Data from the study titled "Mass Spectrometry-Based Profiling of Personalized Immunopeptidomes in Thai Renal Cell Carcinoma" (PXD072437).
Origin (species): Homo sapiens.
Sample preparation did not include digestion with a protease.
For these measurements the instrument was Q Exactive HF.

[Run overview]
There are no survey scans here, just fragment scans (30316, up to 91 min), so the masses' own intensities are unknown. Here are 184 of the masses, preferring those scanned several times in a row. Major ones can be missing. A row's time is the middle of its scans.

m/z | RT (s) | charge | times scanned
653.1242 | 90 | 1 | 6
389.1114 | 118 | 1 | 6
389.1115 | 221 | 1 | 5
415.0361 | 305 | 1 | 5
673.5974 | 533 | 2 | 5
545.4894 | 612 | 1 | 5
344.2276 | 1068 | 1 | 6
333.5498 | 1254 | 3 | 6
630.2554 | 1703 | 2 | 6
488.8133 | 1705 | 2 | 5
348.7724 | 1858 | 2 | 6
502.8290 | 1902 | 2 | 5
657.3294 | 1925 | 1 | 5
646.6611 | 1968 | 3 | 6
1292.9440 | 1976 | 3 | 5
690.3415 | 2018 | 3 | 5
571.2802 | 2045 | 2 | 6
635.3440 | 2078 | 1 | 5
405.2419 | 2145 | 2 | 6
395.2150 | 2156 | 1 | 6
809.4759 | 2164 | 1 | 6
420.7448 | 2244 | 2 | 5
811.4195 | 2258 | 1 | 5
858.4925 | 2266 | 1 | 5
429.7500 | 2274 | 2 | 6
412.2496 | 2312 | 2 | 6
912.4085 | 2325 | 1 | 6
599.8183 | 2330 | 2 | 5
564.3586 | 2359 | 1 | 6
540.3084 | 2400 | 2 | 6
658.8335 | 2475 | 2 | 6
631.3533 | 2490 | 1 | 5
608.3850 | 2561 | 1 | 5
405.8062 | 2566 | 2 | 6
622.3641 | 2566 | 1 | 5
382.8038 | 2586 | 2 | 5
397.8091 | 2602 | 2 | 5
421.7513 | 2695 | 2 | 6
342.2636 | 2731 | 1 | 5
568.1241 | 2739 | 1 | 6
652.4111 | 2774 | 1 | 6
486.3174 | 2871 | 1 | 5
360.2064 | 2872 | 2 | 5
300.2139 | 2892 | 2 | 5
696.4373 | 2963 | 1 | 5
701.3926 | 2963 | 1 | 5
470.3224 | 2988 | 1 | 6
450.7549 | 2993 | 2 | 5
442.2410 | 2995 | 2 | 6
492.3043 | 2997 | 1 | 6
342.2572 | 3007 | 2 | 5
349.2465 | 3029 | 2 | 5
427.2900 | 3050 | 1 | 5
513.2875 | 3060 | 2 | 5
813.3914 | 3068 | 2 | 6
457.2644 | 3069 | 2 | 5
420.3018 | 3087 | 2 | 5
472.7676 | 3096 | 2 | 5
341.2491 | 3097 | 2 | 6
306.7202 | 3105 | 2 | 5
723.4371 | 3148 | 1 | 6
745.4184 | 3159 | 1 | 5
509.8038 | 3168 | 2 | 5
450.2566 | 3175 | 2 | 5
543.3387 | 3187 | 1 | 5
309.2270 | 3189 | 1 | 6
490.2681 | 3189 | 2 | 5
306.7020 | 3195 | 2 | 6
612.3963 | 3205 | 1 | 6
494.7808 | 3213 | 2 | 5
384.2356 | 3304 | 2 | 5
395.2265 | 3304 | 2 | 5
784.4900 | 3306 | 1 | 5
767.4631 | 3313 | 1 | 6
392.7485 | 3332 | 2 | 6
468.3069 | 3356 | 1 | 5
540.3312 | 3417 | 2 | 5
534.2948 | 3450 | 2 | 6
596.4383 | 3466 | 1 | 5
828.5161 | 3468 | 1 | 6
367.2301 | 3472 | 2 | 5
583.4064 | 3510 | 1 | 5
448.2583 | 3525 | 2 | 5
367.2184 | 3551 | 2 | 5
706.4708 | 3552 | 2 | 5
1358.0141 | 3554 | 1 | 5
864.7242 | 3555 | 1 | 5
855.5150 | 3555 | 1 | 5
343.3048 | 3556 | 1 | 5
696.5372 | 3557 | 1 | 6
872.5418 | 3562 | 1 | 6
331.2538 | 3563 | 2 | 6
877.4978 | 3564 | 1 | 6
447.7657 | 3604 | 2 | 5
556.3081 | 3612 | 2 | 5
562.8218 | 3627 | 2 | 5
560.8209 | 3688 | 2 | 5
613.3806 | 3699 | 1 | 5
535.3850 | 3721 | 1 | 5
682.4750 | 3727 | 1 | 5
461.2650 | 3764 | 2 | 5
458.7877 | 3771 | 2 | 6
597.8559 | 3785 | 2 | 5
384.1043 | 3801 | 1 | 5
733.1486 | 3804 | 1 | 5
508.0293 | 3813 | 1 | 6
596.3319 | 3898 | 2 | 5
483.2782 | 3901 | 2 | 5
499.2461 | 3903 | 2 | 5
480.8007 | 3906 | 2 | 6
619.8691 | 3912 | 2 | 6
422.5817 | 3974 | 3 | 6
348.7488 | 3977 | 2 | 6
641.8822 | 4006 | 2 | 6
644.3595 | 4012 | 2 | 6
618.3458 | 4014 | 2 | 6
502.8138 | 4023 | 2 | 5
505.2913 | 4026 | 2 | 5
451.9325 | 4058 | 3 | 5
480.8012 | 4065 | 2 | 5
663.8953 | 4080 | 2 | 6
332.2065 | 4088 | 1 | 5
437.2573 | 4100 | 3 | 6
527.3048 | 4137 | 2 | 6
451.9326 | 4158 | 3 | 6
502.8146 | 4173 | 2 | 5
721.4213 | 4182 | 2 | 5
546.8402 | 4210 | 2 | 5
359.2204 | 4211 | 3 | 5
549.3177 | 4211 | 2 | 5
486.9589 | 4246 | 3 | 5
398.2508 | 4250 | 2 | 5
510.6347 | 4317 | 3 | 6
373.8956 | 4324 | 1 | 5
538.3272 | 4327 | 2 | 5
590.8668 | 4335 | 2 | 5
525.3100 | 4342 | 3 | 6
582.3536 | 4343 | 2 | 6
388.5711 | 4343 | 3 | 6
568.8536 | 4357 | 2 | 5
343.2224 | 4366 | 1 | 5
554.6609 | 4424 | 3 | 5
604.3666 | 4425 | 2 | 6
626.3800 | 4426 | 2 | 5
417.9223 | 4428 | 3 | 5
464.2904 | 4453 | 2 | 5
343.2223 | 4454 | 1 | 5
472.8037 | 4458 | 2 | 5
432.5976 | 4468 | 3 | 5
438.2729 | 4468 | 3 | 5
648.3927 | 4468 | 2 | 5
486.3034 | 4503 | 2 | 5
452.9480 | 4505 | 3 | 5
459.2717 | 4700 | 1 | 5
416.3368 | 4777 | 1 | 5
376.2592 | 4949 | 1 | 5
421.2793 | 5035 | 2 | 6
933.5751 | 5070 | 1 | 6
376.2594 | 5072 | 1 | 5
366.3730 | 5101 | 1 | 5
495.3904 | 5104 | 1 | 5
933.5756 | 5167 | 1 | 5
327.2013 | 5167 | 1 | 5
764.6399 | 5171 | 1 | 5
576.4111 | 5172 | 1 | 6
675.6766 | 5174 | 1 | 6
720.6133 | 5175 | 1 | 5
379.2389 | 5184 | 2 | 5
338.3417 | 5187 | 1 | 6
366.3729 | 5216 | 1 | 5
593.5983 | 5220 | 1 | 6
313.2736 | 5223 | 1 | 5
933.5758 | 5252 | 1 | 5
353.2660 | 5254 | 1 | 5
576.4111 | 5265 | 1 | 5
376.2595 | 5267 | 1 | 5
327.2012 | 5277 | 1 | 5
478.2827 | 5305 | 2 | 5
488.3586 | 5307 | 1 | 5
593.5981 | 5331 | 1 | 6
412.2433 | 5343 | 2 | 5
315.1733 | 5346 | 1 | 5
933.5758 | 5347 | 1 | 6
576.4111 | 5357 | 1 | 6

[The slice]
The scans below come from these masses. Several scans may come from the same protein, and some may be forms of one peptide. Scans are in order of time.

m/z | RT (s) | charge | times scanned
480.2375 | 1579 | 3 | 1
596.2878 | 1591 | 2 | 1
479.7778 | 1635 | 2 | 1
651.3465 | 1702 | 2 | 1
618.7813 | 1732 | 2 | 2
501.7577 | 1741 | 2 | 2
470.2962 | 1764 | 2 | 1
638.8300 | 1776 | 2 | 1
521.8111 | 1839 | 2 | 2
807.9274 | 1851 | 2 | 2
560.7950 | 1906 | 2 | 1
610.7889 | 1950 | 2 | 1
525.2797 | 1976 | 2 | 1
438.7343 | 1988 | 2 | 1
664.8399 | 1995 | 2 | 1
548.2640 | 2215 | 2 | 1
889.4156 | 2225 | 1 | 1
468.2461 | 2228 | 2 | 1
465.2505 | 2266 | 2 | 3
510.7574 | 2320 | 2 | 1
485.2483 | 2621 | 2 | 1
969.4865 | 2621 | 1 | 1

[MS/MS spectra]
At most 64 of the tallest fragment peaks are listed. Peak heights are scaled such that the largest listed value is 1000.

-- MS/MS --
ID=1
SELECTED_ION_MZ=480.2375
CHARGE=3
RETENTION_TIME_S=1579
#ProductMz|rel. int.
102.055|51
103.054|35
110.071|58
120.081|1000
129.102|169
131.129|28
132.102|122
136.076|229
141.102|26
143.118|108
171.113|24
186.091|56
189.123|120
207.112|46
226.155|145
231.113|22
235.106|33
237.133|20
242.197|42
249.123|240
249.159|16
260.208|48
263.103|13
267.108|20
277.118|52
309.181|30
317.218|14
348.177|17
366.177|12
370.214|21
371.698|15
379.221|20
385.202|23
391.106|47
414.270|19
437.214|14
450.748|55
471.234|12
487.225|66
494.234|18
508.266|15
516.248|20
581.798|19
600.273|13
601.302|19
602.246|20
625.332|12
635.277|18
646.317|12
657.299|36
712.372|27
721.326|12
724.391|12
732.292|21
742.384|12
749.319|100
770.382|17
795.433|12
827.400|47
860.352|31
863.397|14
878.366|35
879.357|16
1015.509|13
Possible peptides:
1. FEFDTRDNPKGL (99%)
Protein: WD repeat domain phosphoinositide-interacting protein 4 (WDR45, Q9Y484)
Peak assignments: 102.055: imm E | 120.081: imm F | 132.102: y1 | 171.113: y2-18 | 189.123: y2 | 226.155: internal PK | 235.106: internal FD-28 | 249.123: a2 | 263.103: internal FD | 277.118: b2 | 317.218: y3 | 414.270: y4 | 450.748: y8^2 | 487.225: internal TRDN | 508.266: y9^2 | 581.798: y10^2 | 625.332: y6-18 | 646.317: y11^2 | 1015.509: y9

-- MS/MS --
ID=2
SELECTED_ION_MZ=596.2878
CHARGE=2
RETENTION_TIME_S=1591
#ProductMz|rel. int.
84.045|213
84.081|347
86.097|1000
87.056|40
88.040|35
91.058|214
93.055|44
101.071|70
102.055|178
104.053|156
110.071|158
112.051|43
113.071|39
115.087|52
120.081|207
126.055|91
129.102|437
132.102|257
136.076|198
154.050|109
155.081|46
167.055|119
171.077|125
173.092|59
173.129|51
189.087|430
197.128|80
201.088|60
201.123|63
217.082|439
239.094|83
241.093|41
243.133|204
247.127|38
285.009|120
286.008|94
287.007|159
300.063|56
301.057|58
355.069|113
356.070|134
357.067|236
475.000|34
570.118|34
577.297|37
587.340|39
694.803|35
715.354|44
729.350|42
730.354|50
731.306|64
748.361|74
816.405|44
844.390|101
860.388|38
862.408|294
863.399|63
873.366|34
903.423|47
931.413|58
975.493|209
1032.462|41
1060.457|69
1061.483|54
Possible peptides:
1. SELNERMAEL (99%)
Protein: Serine/threonine-protein kinase MRCK beta (CDC42BPB, Q9Y5S2)
Peak assignments: 84.045: imm E-18 | 86.097: imm L/I | 87.056: imm N | 102.055: imm E | 104.053: imm M | 132.102: y1 | 173.092: internal AE-28 | 189.087: a2 | 201.088: internal AE | 217.082: b2 | 243.133: y2-18 | 729.350: b6 | 730.354: y6-18 | 748.361: y6 | 844.390: y7-18 | 860.388: b7 | 862.408: y7 | 931.413: b8 | 975.493: y8 | 1060.457: b9

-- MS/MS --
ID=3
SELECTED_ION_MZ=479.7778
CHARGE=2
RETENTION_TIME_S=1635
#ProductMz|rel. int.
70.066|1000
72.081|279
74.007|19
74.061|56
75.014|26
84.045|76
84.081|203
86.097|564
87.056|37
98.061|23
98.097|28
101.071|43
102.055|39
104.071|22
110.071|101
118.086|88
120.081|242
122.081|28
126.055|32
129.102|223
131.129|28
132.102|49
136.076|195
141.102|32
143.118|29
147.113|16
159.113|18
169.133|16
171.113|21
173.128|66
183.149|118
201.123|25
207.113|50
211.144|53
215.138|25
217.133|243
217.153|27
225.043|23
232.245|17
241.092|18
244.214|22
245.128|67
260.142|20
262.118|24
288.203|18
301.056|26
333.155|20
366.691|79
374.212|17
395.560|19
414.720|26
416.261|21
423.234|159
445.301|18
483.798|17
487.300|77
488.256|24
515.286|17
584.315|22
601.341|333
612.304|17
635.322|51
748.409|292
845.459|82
Possible peptides:
1. LPFNAQRI (99%)
Protein: Transcription regulator protein BACH1 (BACH1, O14867)
Peak assignments: 70.066: imm P | 84.045: imm Q-17 | 86.097: imm L/I | 87.056: imm N | 101.071: imm Q | 120.081: imm F | 132.102: y1 | 183.149: a2 | 211.144: b2 | 217.133: internal PF-28 | 245.128: internal PF | 262.118: internal FN | 288.203: y2 | 333.155: internal FNA | 414.720: y7-17^2 | 416.261: y3 | 423.234: y7^2 | 487.300: y4 | 584.315: y5-17 | 601.341: y5 | 748.409: y6 | 845.459: y7

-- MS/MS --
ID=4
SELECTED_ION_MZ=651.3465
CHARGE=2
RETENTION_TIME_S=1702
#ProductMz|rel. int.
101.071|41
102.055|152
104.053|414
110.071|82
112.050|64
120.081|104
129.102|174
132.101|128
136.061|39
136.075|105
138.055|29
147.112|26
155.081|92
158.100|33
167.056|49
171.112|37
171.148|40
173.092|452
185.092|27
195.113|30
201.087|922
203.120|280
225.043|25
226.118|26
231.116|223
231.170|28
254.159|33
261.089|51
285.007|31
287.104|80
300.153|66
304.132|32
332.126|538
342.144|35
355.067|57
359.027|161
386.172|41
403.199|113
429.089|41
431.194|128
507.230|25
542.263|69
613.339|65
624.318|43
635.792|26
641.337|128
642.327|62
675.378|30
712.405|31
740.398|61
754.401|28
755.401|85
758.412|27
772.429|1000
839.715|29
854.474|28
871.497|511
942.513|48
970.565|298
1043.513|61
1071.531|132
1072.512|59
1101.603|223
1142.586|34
Possible peptides:
1. AEMVVPRSSNVL (99%)
Protein: V-type proton ATPase subunit C 1 (ATP6V1C1, P21283)
Peak assignments: 102.055: imm E | 104.053: imm M | 132.101: y1 | 173.092: a2 | 201.087: b2 | 203.120: internal MV-28 | 231.116: internal MV | 231.170: y2 | 254.159: internal PR | 261.089: internal EM | 304.132: a3 | 332.126: b3 | 403.199: a4 | 431.194: b4 | 542.263: internal PRSSN | 641.337: internal PRSSNV | 675.378: y6 | 755.401: y7-17 | 772.429: y7 | 854.474: y8-17 | 871.497: y8 | 970.565: y9 | 1071.531: b10 | 1101.603: y10

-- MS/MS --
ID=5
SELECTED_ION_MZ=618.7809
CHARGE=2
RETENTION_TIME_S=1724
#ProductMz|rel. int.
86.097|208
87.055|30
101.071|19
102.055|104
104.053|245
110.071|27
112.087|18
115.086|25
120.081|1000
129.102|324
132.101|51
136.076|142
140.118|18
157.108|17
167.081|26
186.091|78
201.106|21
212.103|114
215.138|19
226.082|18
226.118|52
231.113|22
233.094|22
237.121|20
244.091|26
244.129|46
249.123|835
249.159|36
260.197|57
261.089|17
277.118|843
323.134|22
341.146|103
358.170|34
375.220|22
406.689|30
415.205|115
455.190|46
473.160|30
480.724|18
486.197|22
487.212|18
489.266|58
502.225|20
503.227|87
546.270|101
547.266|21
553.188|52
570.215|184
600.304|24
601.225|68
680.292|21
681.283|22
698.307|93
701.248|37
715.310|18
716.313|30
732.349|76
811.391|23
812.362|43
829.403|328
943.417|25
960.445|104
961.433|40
Possible peptides:
1. FEMPNENDKL (99%)
Protein: Vesicle-associated membrane protein-associated protein A (VAPA, Q9P0L0)
Peak assignments: 86.097: imm L/I | 87.055: imm N | 102.055: imm E | 104.053: imm M | 120.081: imm F | 132.101: y1 | 212.103: internal PN | 226.082: internal NE-18 | 233.094: internal EM-28 | 244.091: internal NE | 244.129: internal DK | 249.123: a2 | 260.197: y2 | 261.089: internal EM | 277.118: b2 | 323.134: internal PNE-18 | 341.146: internal PNE | 358.170: internal NDK | 375.220: y3 | 406.689: y7-17^2 | 415.205: y7^2 | 455.190: internal PNEN | 473.160: internal NEND | 480.724: y8^2 | 487.212: internal ENDK | 489.266: y4 | 570.215: internal PNEND | 600.304: y5-18 | 698.307: internal PNENDK | 732.349: y6 | 811.391: y7-18 | 829.403: y7 | 943.417: y8-17 | 960.445: y8

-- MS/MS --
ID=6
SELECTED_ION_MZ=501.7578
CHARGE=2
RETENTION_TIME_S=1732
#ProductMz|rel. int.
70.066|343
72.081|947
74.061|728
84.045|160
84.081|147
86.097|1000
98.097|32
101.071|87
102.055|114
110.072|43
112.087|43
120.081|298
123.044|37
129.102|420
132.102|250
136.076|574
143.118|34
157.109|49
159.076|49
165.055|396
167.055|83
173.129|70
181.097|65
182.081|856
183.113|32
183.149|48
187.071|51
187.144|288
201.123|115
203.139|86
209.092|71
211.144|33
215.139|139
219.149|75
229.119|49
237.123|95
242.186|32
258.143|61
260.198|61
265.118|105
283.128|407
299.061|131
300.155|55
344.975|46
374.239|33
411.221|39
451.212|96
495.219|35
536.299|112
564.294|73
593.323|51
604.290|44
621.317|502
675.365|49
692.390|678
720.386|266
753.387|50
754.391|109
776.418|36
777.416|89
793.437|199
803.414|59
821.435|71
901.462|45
Possible peptides:
1. RYMIGVTY (99%)
Protein: Filamin-B (FLNB, O75369)
Peak assignments: 72.081: imm V | 74.061: imm T | 86.097: imm L/I | 112.087: imm R-17 | 136.076: imm Y | 173.129: internal VT-28 | 182.081: y1 | 183.113: internal VT-18 | 201.123: internal VT | 258.143: internal GVT | 265.118: y2-18 | 283.128: y2 | 411.221: b7^2 | 451.212: b3 | 536.299: a4 | 564.294: b4 | 593.323: a5 | 604.290: b5-17 | 621.317: b5 | 692.390: a6 | 720.386: b6 | 793.437: a7 | 821.435: b7

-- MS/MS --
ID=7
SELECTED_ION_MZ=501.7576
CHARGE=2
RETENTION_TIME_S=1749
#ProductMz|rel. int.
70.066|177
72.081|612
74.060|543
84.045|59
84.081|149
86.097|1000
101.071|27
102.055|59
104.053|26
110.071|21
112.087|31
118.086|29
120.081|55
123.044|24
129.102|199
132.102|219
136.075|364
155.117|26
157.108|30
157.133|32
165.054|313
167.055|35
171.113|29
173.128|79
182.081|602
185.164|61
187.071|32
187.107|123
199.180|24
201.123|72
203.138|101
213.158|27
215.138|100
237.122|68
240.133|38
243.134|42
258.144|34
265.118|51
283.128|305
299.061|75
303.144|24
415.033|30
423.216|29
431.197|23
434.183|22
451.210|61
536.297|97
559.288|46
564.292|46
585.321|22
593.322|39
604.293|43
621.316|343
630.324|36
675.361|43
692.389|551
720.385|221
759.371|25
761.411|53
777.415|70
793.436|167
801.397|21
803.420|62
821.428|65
The same precursor as scan 6 and at about the same time. The peaks in common include scan 6's b3, b4, b5, b6, b7, y1 and y2.
Possible peptides:
1. RYMIGVTY (99%)
Protein: Filamin-B (FLNB, O75369)
Peak assignments: 72.081: imm V | 74.060: imm T | 86.097: imm L/I | 104.053: imm M | 112.087: imm R-17 | 136.075: imm Y | 171.113: internal IG | 173.128: internal VT-28 | 182.081: y1 | 201.123: internal VT | 240.133: internal GVT-18 | 258.144: internal GVT | 265.118: y2-18 | 283.128: y2 | 303.144: b2-17 | 423.216: a3 | 434.183: b3-17 | 451.210: b3 | 536.297: a4 | 564.292: b4 | 593.322: a5 | 604.293: b5-17 | 621.316: b5 | 692.389: a6 | 720.385: b6 | 793.436: a7 | 803.420: b7-18 | 821.428: b7

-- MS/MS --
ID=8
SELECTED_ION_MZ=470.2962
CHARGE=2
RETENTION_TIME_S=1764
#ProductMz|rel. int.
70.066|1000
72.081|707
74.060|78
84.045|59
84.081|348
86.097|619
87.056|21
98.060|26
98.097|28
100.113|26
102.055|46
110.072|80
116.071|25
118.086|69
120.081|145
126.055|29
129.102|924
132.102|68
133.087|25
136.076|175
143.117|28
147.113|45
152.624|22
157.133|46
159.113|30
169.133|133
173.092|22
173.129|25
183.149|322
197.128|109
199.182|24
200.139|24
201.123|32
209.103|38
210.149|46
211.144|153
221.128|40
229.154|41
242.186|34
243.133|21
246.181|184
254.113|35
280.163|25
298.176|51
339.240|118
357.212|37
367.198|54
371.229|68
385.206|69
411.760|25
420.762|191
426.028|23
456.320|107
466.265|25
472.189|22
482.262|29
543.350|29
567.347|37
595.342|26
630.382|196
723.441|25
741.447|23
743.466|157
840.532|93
Possible peptides:
1. VPLSSPLKV (99%)
Protein: Ganglioside GM2 activator (GM2A, P17900)
Peak assignments: 70.066: imm P | 72.081: imm V | 84.081: imm K-17 | 86.097: imm L/I | 118.086: y1 | 169.133: a2 | 173.129: internal LS-28 | 183.149: internal PL-28 | 197.128: b2 | 201.123: internal LS | 211.144: internal PL | 229.154: y2-17 | 242.186: internal LK | 246.181: y2 | 280.163: internal PLS-18 | 298.176: internal PLS | 339.240: internal PLK | 385.206: internal PLSS | 411.760: b8^2 | 420.762: y8^2 | 456.320: y4 | 466.265: b5-18 | 482.262: internal PLSSP | 543.350: y5 | 595.342: internal PLSSPL | 630.382: y6 | 743.466: y7

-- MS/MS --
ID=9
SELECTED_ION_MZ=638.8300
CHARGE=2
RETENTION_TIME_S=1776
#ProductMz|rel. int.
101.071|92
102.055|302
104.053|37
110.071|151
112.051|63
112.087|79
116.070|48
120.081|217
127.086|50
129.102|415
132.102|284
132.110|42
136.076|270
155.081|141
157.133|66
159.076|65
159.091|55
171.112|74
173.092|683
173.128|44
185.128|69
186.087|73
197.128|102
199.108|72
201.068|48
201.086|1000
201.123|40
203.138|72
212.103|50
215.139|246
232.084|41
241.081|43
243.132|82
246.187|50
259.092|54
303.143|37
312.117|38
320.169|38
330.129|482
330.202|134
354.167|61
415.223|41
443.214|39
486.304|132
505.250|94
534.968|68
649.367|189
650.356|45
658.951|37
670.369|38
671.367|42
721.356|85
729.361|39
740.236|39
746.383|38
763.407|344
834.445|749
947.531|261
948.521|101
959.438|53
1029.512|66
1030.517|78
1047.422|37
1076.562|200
Possible peptides:
1. AEEIANYRPTL (99%)
Protein: Spectrin beta chain, non-erythrocytic 1 (SPTBN1, Q01082)
Peak assignments: 102.055: imm E | 112.087: imm R-17 | 132.102: y1 | 136.076: imm Y | 157.133: internal IA-28 | 171.112: internal PT-28 | 173.092: a2 | 185.128: internal IA | 186.087: internal AN | 199.108: internal PT | 201.086: b2 | 215.139: y2-18 | 241.081: internal EE-18 | 243.132: internal EI | 259.092: internal EE | 312.117: b3-18 | 320.169: internal YR | 330.129: b3 | 330.202: y3 | 443.214: b4 | 486.304: y4 | 505.250: internal ANYR | 649.367: y5 | 746.383: y6-17 | 763.407: y6 | 834.445: y7 | 947.531: y8 | 1076.562: y9

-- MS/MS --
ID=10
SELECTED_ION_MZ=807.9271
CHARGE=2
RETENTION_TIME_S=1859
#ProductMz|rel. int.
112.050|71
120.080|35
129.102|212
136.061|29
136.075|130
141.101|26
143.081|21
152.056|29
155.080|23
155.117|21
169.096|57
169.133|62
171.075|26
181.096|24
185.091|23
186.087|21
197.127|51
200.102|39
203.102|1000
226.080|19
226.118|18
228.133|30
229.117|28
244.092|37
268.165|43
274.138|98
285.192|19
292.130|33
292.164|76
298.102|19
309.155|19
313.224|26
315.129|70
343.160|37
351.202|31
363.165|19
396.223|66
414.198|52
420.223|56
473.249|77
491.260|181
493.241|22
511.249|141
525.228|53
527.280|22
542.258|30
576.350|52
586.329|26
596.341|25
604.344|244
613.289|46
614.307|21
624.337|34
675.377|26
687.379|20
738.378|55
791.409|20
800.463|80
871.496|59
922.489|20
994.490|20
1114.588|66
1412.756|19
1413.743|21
Possible peptides:
1. GAYKAIPVAQDLNAPS (99%)
Protein: Osteopontin (SPP1, P10451)
Peak assignments: 136.075: imm Y | 141.101: internal AP-28 | 169.096: internal AP | 169.133: internal PV-28 | 185.091: y2-18 | 186.087: internal NA | 197.127: internal PV | 200.102: internal AQ | 203.102: y2 | 228.133: internal LN | 229.117: internal DL | 244.092: internal QD | 268.165: internal PVA | 274.138: y3 | 292.130: b3 | 292.164: internal YK | 313.224: internal KAI | 315.129: internal AQD | 343.160: internal DLN | 396.223: internal PVAQ | 414.198: internal VAQD | 420.223: b4 | 473.249: b5-18 | 491.260: b5 | 511.249: internal PVAQD | 576.350: a6 | 586.329: b6-18 | 604.344: b6 | 624.337: internal PVAQDL | 800.463: b8 | 871.496: b9 | 994.490: y10-17 | 1114.588: b11 | 1412.756: b14

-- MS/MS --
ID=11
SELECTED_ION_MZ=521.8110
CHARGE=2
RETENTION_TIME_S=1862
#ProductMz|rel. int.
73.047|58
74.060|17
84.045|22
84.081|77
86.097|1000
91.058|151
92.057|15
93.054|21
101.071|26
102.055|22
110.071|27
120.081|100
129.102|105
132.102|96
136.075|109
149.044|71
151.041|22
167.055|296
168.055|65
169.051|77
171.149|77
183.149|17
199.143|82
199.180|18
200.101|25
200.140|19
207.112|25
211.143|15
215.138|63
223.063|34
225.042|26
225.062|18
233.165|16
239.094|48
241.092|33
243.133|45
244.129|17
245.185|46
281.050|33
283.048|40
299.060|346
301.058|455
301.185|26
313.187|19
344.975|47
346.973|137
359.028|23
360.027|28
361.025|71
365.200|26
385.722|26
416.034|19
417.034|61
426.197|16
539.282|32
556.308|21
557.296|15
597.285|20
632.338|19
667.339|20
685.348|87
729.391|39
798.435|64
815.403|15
Possible peptides:
1. IEDKAQILL (90%)
2. SLIENQILL (5%)
The evidence is split between these peptides.
Protein: Integrin alpha-5 (ITGA5, P08648)
Peak assignments, assuming the first: 84.045: imm E-18 | 84.081: imm K-17 | 86.097: imm L/I | 101.071: imm Q | 102.055: imm E | 132.102: y1 | 215.138: a2 | 243.133: b2 | 245.185: y2 | 313.187: internal AQI | 539.282: b5-18 | 557.296: b5 | 667.339: b6-18 | 685.348: b6 | 798.435: b7

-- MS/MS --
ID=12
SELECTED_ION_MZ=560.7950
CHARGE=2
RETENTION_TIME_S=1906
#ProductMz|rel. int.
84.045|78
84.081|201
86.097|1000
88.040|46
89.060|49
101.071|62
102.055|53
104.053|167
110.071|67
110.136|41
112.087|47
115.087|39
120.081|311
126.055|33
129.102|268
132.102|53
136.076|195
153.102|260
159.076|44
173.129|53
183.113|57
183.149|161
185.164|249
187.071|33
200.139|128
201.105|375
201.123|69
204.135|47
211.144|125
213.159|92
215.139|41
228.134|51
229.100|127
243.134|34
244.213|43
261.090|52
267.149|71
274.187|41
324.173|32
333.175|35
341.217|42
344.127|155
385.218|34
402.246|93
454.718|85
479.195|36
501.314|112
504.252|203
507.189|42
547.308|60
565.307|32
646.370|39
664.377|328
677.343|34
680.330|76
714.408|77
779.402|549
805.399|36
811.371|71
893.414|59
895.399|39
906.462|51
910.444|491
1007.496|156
Possible peptides:
1. LPMDYVQRV (99%)
Protein: Phenylalanine--tRNA ligase alpha subunit (FARSA, Q9Y285)
Peak assignments: 84.045: imm Q-17 | 86.097: imm L/I | 88.040: imm D | 101.071: imm Q | 104.053: imm M | 112.087: imm R-17 | 136.076: imm Y | 183.149: a2 | 200.139: internal VQ-28 | 201.105: internal PM-28 | 211.144: b2 | 228.134: internal VQ | 229.100: internal PM | 274.187: y2 | 324.173: b3-18 | 344.127: internal PMD | 385.218: y3-17 | 402.246: y3 | 501.314: y4 | 504.252: y8^2 | 507.189: internal PMDY | 664.377: y5 | 779.402: y6 | 893.414: y7-17 | 910.444: y7 | 1007.496: y8

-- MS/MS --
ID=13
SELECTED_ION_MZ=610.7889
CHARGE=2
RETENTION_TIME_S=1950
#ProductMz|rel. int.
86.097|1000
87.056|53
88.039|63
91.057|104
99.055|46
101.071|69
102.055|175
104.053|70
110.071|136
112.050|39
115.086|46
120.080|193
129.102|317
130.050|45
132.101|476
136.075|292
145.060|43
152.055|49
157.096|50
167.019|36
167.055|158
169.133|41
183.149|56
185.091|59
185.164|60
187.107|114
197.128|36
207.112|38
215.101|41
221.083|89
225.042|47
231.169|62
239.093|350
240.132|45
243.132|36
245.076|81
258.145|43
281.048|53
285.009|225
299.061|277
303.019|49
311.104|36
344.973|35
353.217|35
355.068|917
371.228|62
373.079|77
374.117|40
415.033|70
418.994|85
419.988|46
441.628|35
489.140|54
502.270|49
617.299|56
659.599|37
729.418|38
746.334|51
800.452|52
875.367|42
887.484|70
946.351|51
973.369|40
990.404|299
Possible peptides:
1. KELMDEEDVL (99%)
Protein: Serine/threonine-protein phosphatase 6 regulatory subunit 3 (PPP6R3, Q5H9R7)
Peak assignments: 86.097: imm L/I | 88.039: imm D | 102.055: imm E | 104.053: imm M | 132.101: y1 | 231.169: y2 | 240.132: b2-18 | 258.145: b2 | 353.217: b3-18 | 371.228: b3 | 374.117: internal DEE | 502.270: b4 | 617.299: b5 | 746.334: b6 | 875.367: b7 | 973.369: b8-17 | 990.404: b8

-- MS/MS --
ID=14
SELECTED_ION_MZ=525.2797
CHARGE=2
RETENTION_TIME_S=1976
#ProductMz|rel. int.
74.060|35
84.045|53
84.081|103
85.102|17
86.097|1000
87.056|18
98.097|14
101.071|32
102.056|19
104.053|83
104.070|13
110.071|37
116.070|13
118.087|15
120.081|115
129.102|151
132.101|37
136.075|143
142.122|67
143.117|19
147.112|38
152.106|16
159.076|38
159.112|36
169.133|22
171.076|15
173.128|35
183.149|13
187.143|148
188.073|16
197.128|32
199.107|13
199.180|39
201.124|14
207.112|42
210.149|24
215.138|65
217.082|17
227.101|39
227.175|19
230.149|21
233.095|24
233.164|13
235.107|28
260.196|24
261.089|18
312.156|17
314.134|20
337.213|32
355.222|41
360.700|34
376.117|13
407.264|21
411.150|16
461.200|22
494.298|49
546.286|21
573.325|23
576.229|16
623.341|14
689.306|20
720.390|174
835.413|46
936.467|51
Possible peptides:
1. ITDPESFLK (99%)
Protein: E3 ubiquitin-protein ligase UBR4 (UBR4, Q5T4S7)
Peak assignments: 74.060: imm T | 84.045: imm E-18 | 84.081: imm K-17 | 86.097: imm L/I | 102.056: imm E | 120.081: imm F | 129.102: y1-18 | 147.112: y1 | 187.143: a2 | 197.128: b2-18 | 199.107: internal PE-28 | 207.112: internal SF-28 | 215.138: b2 | 217.082: internal TD | 227.101: internal PE | 235.107: internal SF | 260.196: y2 | 312.156: b3-18 | 314.134: internal TDP | 360.700: y6^2 | 407.264: y3 | 461.200: internal PESF | 494.298: y4 | 623.341: y5 | 720.390: y6 | 835.413: y7 | 936.467: y8

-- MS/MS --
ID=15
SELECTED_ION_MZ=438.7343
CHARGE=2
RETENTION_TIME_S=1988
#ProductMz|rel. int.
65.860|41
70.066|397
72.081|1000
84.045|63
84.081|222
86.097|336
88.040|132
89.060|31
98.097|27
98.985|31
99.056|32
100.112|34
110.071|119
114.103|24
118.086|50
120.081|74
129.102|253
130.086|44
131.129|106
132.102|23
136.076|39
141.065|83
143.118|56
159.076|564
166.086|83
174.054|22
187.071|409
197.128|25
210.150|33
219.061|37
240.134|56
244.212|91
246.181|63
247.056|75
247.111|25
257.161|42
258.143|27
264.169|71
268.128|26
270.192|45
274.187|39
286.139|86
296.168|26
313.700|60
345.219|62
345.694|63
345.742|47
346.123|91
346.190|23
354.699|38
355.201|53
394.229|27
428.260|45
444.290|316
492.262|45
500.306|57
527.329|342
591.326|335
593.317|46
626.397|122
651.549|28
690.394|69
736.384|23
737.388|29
Possible peptides:
1. DAVM[+15.9949]GLRV (99%)
Protein: von Willebrand factor (VWF, P04275)
Peak assignments: 72.081: imm V | 86.097: imm L/I | 88.040: a1 | 118.086: y1 | 159.076: a2 | 187.071: b2 | 247.111: internal VM[+15.9949] | 257.161: y2-17 | 258.143: a3 | 264.169: y5-64^2 | 268.128: b3-18 | 270.192: internal LR | 274.187: y2 | 286.139: b3 | 296.168: y5^2 | 444.290: y4 | 527.329: y5-64 | 591.326: y5 | 626.397: y6-64 | 690.394: y6

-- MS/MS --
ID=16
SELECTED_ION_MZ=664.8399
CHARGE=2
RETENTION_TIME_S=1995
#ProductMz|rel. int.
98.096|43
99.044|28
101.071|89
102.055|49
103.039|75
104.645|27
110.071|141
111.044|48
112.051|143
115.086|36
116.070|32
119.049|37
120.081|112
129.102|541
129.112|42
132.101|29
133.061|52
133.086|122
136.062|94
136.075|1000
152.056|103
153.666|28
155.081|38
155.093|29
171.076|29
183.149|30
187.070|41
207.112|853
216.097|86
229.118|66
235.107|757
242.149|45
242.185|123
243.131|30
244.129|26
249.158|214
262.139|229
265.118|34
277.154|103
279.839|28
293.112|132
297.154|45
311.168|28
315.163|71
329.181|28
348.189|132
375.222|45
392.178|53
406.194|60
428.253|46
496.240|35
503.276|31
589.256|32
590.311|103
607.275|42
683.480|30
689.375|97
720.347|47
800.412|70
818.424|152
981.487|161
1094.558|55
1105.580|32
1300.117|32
Possible peptides:
1. AYLYEVSQLKD (99%)
Protein: Cytosolic non-specific dipeptidase (CNDP2, Q96KP4)
Peak assignments: 101.071: imm Q | 102.055: imm E | 136.075: imm Y | 207.112: a2 | 216.097: internal SQ | 229.118: internal EV | 235.107: b2 | 242.149: internal QL | 242.185: internal LK | 244.129: y2-18 | 249.158: internal YL-28 | 262.139: y2 | 265.118: internal YE-28 | 277.154: internal YL | 293.112: internal YE | 297.154: internal VSQ-18 | 311.168: internal SQL-18 | 315.163: internal VSQ | 329.181: internal SQL | 348.189: b3 | 375.222: y3 | 392.178: internal YEV | 406.194: internal LYE | 503.276: y4 | 590.311: y5 | 689.375: y6 | 800.412: y7-18 | 818.424: y7 | 981.487: y8 | 1094.558: y9

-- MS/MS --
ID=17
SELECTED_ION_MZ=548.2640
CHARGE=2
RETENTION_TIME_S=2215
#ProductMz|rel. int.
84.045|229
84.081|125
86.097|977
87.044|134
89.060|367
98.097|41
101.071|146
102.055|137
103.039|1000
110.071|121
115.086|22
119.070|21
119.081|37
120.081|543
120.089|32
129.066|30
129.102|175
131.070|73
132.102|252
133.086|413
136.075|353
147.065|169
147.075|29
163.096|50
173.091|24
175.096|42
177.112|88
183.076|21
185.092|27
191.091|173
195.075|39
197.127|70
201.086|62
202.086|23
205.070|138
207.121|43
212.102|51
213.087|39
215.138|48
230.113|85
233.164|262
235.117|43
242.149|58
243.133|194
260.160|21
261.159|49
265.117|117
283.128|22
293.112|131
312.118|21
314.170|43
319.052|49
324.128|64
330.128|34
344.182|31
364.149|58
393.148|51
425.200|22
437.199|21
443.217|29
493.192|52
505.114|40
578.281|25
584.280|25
Possible peptides:
1. YEAELETQL (98%)
Protein: Nuclear distribution protein nudE homolog 1 (NDE1, Q9NXR1)
Peak assignments: 84.045: imm E-18 | 86.097: imm L/I | 101.071: imm Q | 102.055: imm E | 132.102: y1 | 136.075: imm Y | 242.149: y2-18 | 243.133: y2-17 | 260.160: y2 | 265.117: a2 | 293.112: b2 | 312.118: internal EAE-18 | 314.170: internal AEL | 330.128: internal EAE | 344.182: y3-17 | 364.149: b3 | 493.192: b4

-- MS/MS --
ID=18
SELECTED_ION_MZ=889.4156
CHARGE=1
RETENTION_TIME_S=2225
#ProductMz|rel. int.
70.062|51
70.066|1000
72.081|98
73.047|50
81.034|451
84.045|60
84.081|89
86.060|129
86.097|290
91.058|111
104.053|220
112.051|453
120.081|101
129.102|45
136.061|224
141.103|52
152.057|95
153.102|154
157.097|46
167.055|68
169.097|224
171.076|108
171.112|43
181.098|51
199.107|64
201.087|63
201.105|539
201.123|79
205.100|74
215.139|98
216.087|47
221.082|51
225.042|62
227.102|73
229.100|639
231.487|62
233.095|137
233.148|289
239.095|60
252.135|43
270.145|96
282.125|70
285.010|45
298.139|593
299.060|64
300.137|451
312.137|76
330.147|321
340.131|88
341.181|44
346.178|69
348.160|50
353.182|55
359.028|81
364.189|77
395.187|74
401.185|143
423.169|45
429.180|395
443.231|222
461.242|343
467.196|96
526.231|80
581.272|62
Possible peptides:
1. MPAEPMTI (99%)
Protein: NAD(P)H-hydrate epimerase (NAXE, Q8NCW5)
Peak assignments: 70.066: imm P | 84.045: imm E-18 | 86.097: imm L/I | 104.053: imm M | 141.103: internal PA-28 | 169.097: internal PA | 199.107: internal EP-28 | 201.087: internal AE | 201.105: a2 | 205.100: internal MT-28 | 215.139: y2-18 | 227.102: internal EP | 229.100: b2 | 233.095: internal MT | 233.148: y2 | 298.139: internal PAE | 300.137: b3 | 312.137: internal PMT-18 | 330.147: internal PMT | 346.178: y3-18 | 364.189: y3 | 401.185: a4 | 429.180: b4 | 443.231: y4-18 | 461.242: y4 | 526.231: b5

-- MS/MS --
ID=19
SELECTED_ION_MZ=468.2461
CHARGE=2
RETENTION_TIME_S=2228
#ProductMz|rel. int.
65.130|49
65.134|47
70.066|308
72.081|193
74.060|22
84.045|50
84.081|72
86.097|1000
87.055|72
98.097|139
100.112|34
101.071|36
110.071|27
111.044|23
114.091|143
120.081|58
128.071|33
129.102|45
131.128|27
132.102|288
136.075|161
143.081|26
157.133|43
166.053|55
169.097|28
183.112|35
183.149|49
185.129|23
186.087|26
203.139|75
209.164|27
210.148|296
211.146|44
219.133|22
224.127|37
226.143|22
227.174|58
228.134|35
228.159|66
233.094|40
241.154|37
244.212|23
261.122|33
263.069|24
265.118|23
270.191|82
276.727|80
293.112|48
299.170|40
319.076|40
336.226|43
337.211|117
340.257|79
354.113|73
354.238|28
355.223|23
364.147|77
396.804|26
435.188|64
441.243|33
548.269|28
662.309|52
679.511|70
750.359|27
Possible peptides:
1. YEAALNAAL (99%)
Protein: 1,4-alpha-glucan-branching enzyme (GBE1, Q04446)
Peak assignments: 84.045: imm E-18 | 86.097: imm L/I | 87.055: imm N | 114.091: y1-18 | 132.102: y1 | 136.075: imm Y | 185.129: y2-18 | 203.139: y2 | 265.118: a2 | 293.112: b2 | 299.170: internal ALN | 364.147: b3 | 435.188: b4 | 548.269: b5 | 662.309: b6

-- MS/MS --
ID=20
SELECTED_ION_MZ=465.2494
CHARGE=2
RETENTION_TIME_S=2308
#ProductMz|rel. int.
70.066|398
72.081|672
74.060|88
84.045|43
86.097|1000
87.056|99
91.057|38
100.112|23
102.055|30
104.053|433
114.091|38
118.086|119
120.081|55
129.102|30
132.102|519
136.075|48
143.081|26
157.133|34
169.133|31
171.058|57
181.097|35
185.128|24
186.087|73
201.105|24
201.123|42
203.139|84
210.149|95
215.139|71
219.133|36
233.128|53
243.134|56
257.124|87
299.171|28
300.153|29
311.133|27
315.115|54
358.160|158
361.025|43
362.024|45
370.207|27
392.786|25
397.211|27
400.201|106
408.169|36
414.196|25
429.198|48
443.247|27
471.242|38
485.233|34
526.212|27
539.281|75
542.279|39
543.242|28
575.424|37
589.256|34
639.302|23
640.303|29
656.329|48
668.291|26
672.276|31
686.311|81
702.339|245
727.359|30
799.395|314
Possible peptides:
1. LEDIANAAL (99%)
Protein: Sec1 family domain-containing protein 1 (SCFD1, Q8WVM8)
Peak assignments: 84.045: imm E-18 | 86.097: imm L/I | 87.056: imm N | 102.055: imm E | 114.091: y1-18 | 132.102: y1 | 185.128: y2-18 | 203.139: y2 | 215.139: a2 | 243.134: b2 | 257.124: internal ANA | 299.171: internal IAN | 300.153: internal DIA | 358.160: b3 | 370.207: y4-18 | 414.196: internal DIAN | 429.198: internal EDIA | 443.247: a4 | 471.242: b4 | 542.279: b5 | 639.302: b6-17 | 656.329: b6 | 727.359: b7

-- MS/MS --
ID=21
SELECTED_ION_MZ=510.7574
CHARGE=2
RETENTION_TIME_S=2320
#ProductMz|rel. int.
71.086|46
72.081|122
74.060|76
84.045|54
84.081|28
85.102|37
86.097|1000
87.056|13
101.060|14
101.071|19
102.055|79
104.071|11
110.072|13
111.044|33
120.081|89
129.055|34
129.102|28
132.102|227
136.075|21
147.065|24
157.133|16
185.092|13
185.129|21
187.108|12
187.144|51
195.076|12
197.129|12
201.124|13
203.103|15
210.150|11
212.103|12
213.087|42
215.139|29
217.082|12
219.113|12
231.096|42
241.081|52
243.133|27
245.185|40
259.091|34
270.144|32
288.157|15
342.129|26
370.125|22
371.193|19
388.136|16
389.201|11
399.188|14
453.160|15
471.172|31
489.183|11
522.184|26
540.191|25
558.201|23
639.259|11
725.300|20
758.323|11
Possible peptides:
1. EEETSVTIL (99%)
Protein: Sperm surface protein Sp17 (SPA17, Q15506)
Peak assignments: 72.081: imm V | 74.060: imm T | 84.045: imm E-18 | 86.097: imm L/I | 102.055: a1 | 132.102: y1 | 187.108: internal SV | 187.144: internal TI-28 | 197.129: internal TI-18 | 201.124: internal VT | 215.139: internal TI | 231.096: a2 | 241.081: b2-18 | 245.185: y2 | 259.091: b2 | 270.144: internal TSV-18 | 288.157: internal TSV | 370.125: b3-18 | 388.136: b3 | 389.201: internal TSVT | 471.172: b4-18 | 489.183: b4 | 558.201: b5-18 | 758.323: b7-18

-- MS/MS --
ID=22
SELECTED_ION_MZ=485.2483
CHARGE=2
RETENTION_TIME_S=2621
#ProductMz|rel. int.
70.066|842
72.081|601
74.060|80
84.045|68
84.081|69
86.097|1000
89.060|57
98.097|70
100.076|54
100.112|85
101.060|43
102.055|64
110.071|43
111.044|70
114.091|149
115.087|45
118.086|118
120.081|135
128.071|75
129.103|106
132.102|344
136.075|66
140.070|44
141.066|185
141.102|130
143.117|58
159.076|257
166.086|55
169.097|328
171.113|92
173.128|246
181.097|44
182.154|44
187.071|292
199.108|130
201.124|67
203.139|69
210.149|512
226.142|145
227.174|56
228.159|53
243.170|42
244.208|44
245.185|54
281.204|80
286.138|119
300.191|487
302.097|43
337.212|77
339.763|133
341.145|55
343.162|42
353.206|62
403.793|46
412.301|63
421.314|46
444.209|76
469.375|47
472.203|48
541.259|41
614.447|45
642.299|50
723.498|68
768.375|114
Possible peptides:
1. GEDGLPTPAL (99%)
Protein: Neuferricin (CYB5D2, Q8WUJ1)
Peak assignments: 70.066: imm P | 74.060: imm T | 84.045: imm E-18 | 86.097: imm L/I | 102.055: imm E | 114.091: y1-18 | 132.102: y1 | 159.076: a2 | 187.071: b2 | 203.139: y2 | 286.138: internal DGL | 300.191: y3 | 302.097: b3 | 444.209: a5 | 472.203: b5

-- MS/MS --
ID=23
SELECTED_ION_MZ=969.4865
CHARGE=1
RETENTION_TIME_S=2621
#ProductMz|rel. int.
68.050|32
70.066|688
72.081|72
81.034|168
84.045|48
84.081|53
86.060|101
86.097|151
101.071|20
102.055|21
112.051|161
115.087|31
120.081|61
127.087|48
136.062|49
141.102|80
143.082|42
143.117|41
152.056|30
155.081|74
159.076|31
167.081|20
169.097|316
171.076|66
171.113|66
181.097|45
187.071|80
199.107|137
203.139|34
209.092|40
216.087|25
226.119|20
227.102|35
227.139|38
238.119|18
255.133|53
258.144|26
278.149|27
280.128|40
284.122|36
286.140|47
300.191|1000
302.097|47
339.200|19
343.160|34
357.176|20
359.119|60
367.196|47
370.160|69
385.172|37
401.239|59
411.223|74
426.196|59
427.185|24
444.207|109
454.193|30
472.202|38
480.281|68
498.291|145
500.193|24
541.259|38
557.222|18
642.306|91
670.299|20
Same neutral mass as scan 22, at another charge and at about the same time. Shared peaks include scan 22's b2, b3, b5, y2 and y3.
Possible peptides:
1. GEDGLPTPAL (99%)
Protein: Neuferricin (CYB5D2, Q8WUJ1)
Peak assignments: 70.066: imm P | 84.045: imm E-18 | 86.097: imm L/I | 102.055: imm E | 141.102: internal PA-28 | 143.117: internal GL-28 | 159.076: a2 | 169.097: internal PA | 171.113: internal GL | 181.097: internal PT-18 | 187.071: b2 | 199.107: internal PT | 203.139: y2 | 286.140: internal DGL | 300.191: y3 | 302.097: b3 | 359.119: b4 | 367.196: internal PTPA | 401.239: y4 | 444.207: a5 | 454.193: b5-18 | 472.202: b5 | 480.281: y5-18 | 498.291: y5 | 642.306: a7 | 670.299: b7

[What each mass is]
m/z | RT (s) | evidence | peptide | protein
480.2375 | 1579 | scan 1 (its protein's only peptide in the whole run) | FEFDTRDNPKGL | WDR45 (rests on one peptide)
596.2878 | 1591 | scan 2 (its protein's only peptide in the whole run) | SELNERMAEL | CDC42BPB (rests on one peptide)
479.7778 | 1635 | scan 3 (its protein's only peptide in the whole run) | LPFNAQRI | BACH1 (rests on one peptide)
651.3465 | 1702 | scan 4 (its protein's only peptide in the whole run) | AEMVVPRSSNVL | ATP6V1C1 (rests on one peptide)
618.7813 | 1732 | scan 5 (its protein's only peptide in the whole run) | FEMPNENDKL | VAPA (rests on one peptide)
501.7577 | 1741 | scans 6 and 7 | RYMIGVTY | FLNB
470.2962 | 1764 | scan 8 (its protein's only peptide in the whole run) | VPLSSPLKV | GM2A (rests on one peptide)
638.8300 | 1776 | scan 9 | AEEIANYRPTL | SPTBN1
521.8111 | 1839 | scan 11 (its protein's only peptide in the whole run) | IEDKAQILL | ITGA5 (rests on one peptide)
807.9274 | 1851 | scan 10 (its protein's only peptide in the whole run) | GAYKAIPVAQDLNAPS | SPP1 (rests on one peptide)
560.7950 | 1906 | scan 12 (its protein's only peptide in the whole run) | LPMDYVQRV | FARSA (rests on one peptide)
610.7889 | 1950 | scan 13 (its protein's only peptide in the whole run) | KELMDEEDVL | PPP6R3 (rests on one peptide)
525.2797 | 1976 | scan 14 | ITDPESFLK | UBR4
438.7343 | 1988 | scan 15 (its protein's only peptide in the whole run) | DAVM[+15.9949]GLRV | VWF (rests on one peptide)
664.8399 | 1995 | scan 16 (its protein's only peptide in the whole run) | AYLYEVSQLKD | CNDP2 (rests on one peptide)
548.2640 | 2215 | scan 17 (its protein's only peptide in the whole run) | YEAELETQL | NDE1 (rests on one peptide)
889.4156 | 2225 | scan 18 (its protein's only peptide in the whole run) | MPAEPMTI | NAXE (rests on one peptide)
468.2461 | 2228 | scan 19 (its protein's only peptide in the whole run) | YEAALNAAL | GBE1 (rests on one peptide)
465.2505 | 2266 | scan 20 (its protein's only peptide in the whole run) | LEDIANAAL | SCFD1 (rests on one peptide)
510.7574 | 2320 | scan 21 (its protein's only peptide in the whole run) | EEETSVTIL | SPA17 (rests on one peptide)
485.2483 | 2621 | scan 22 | GEDGLPTPAL | CYB5D2
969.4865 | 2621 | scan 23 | GEDGLPTPAL | CYB5D2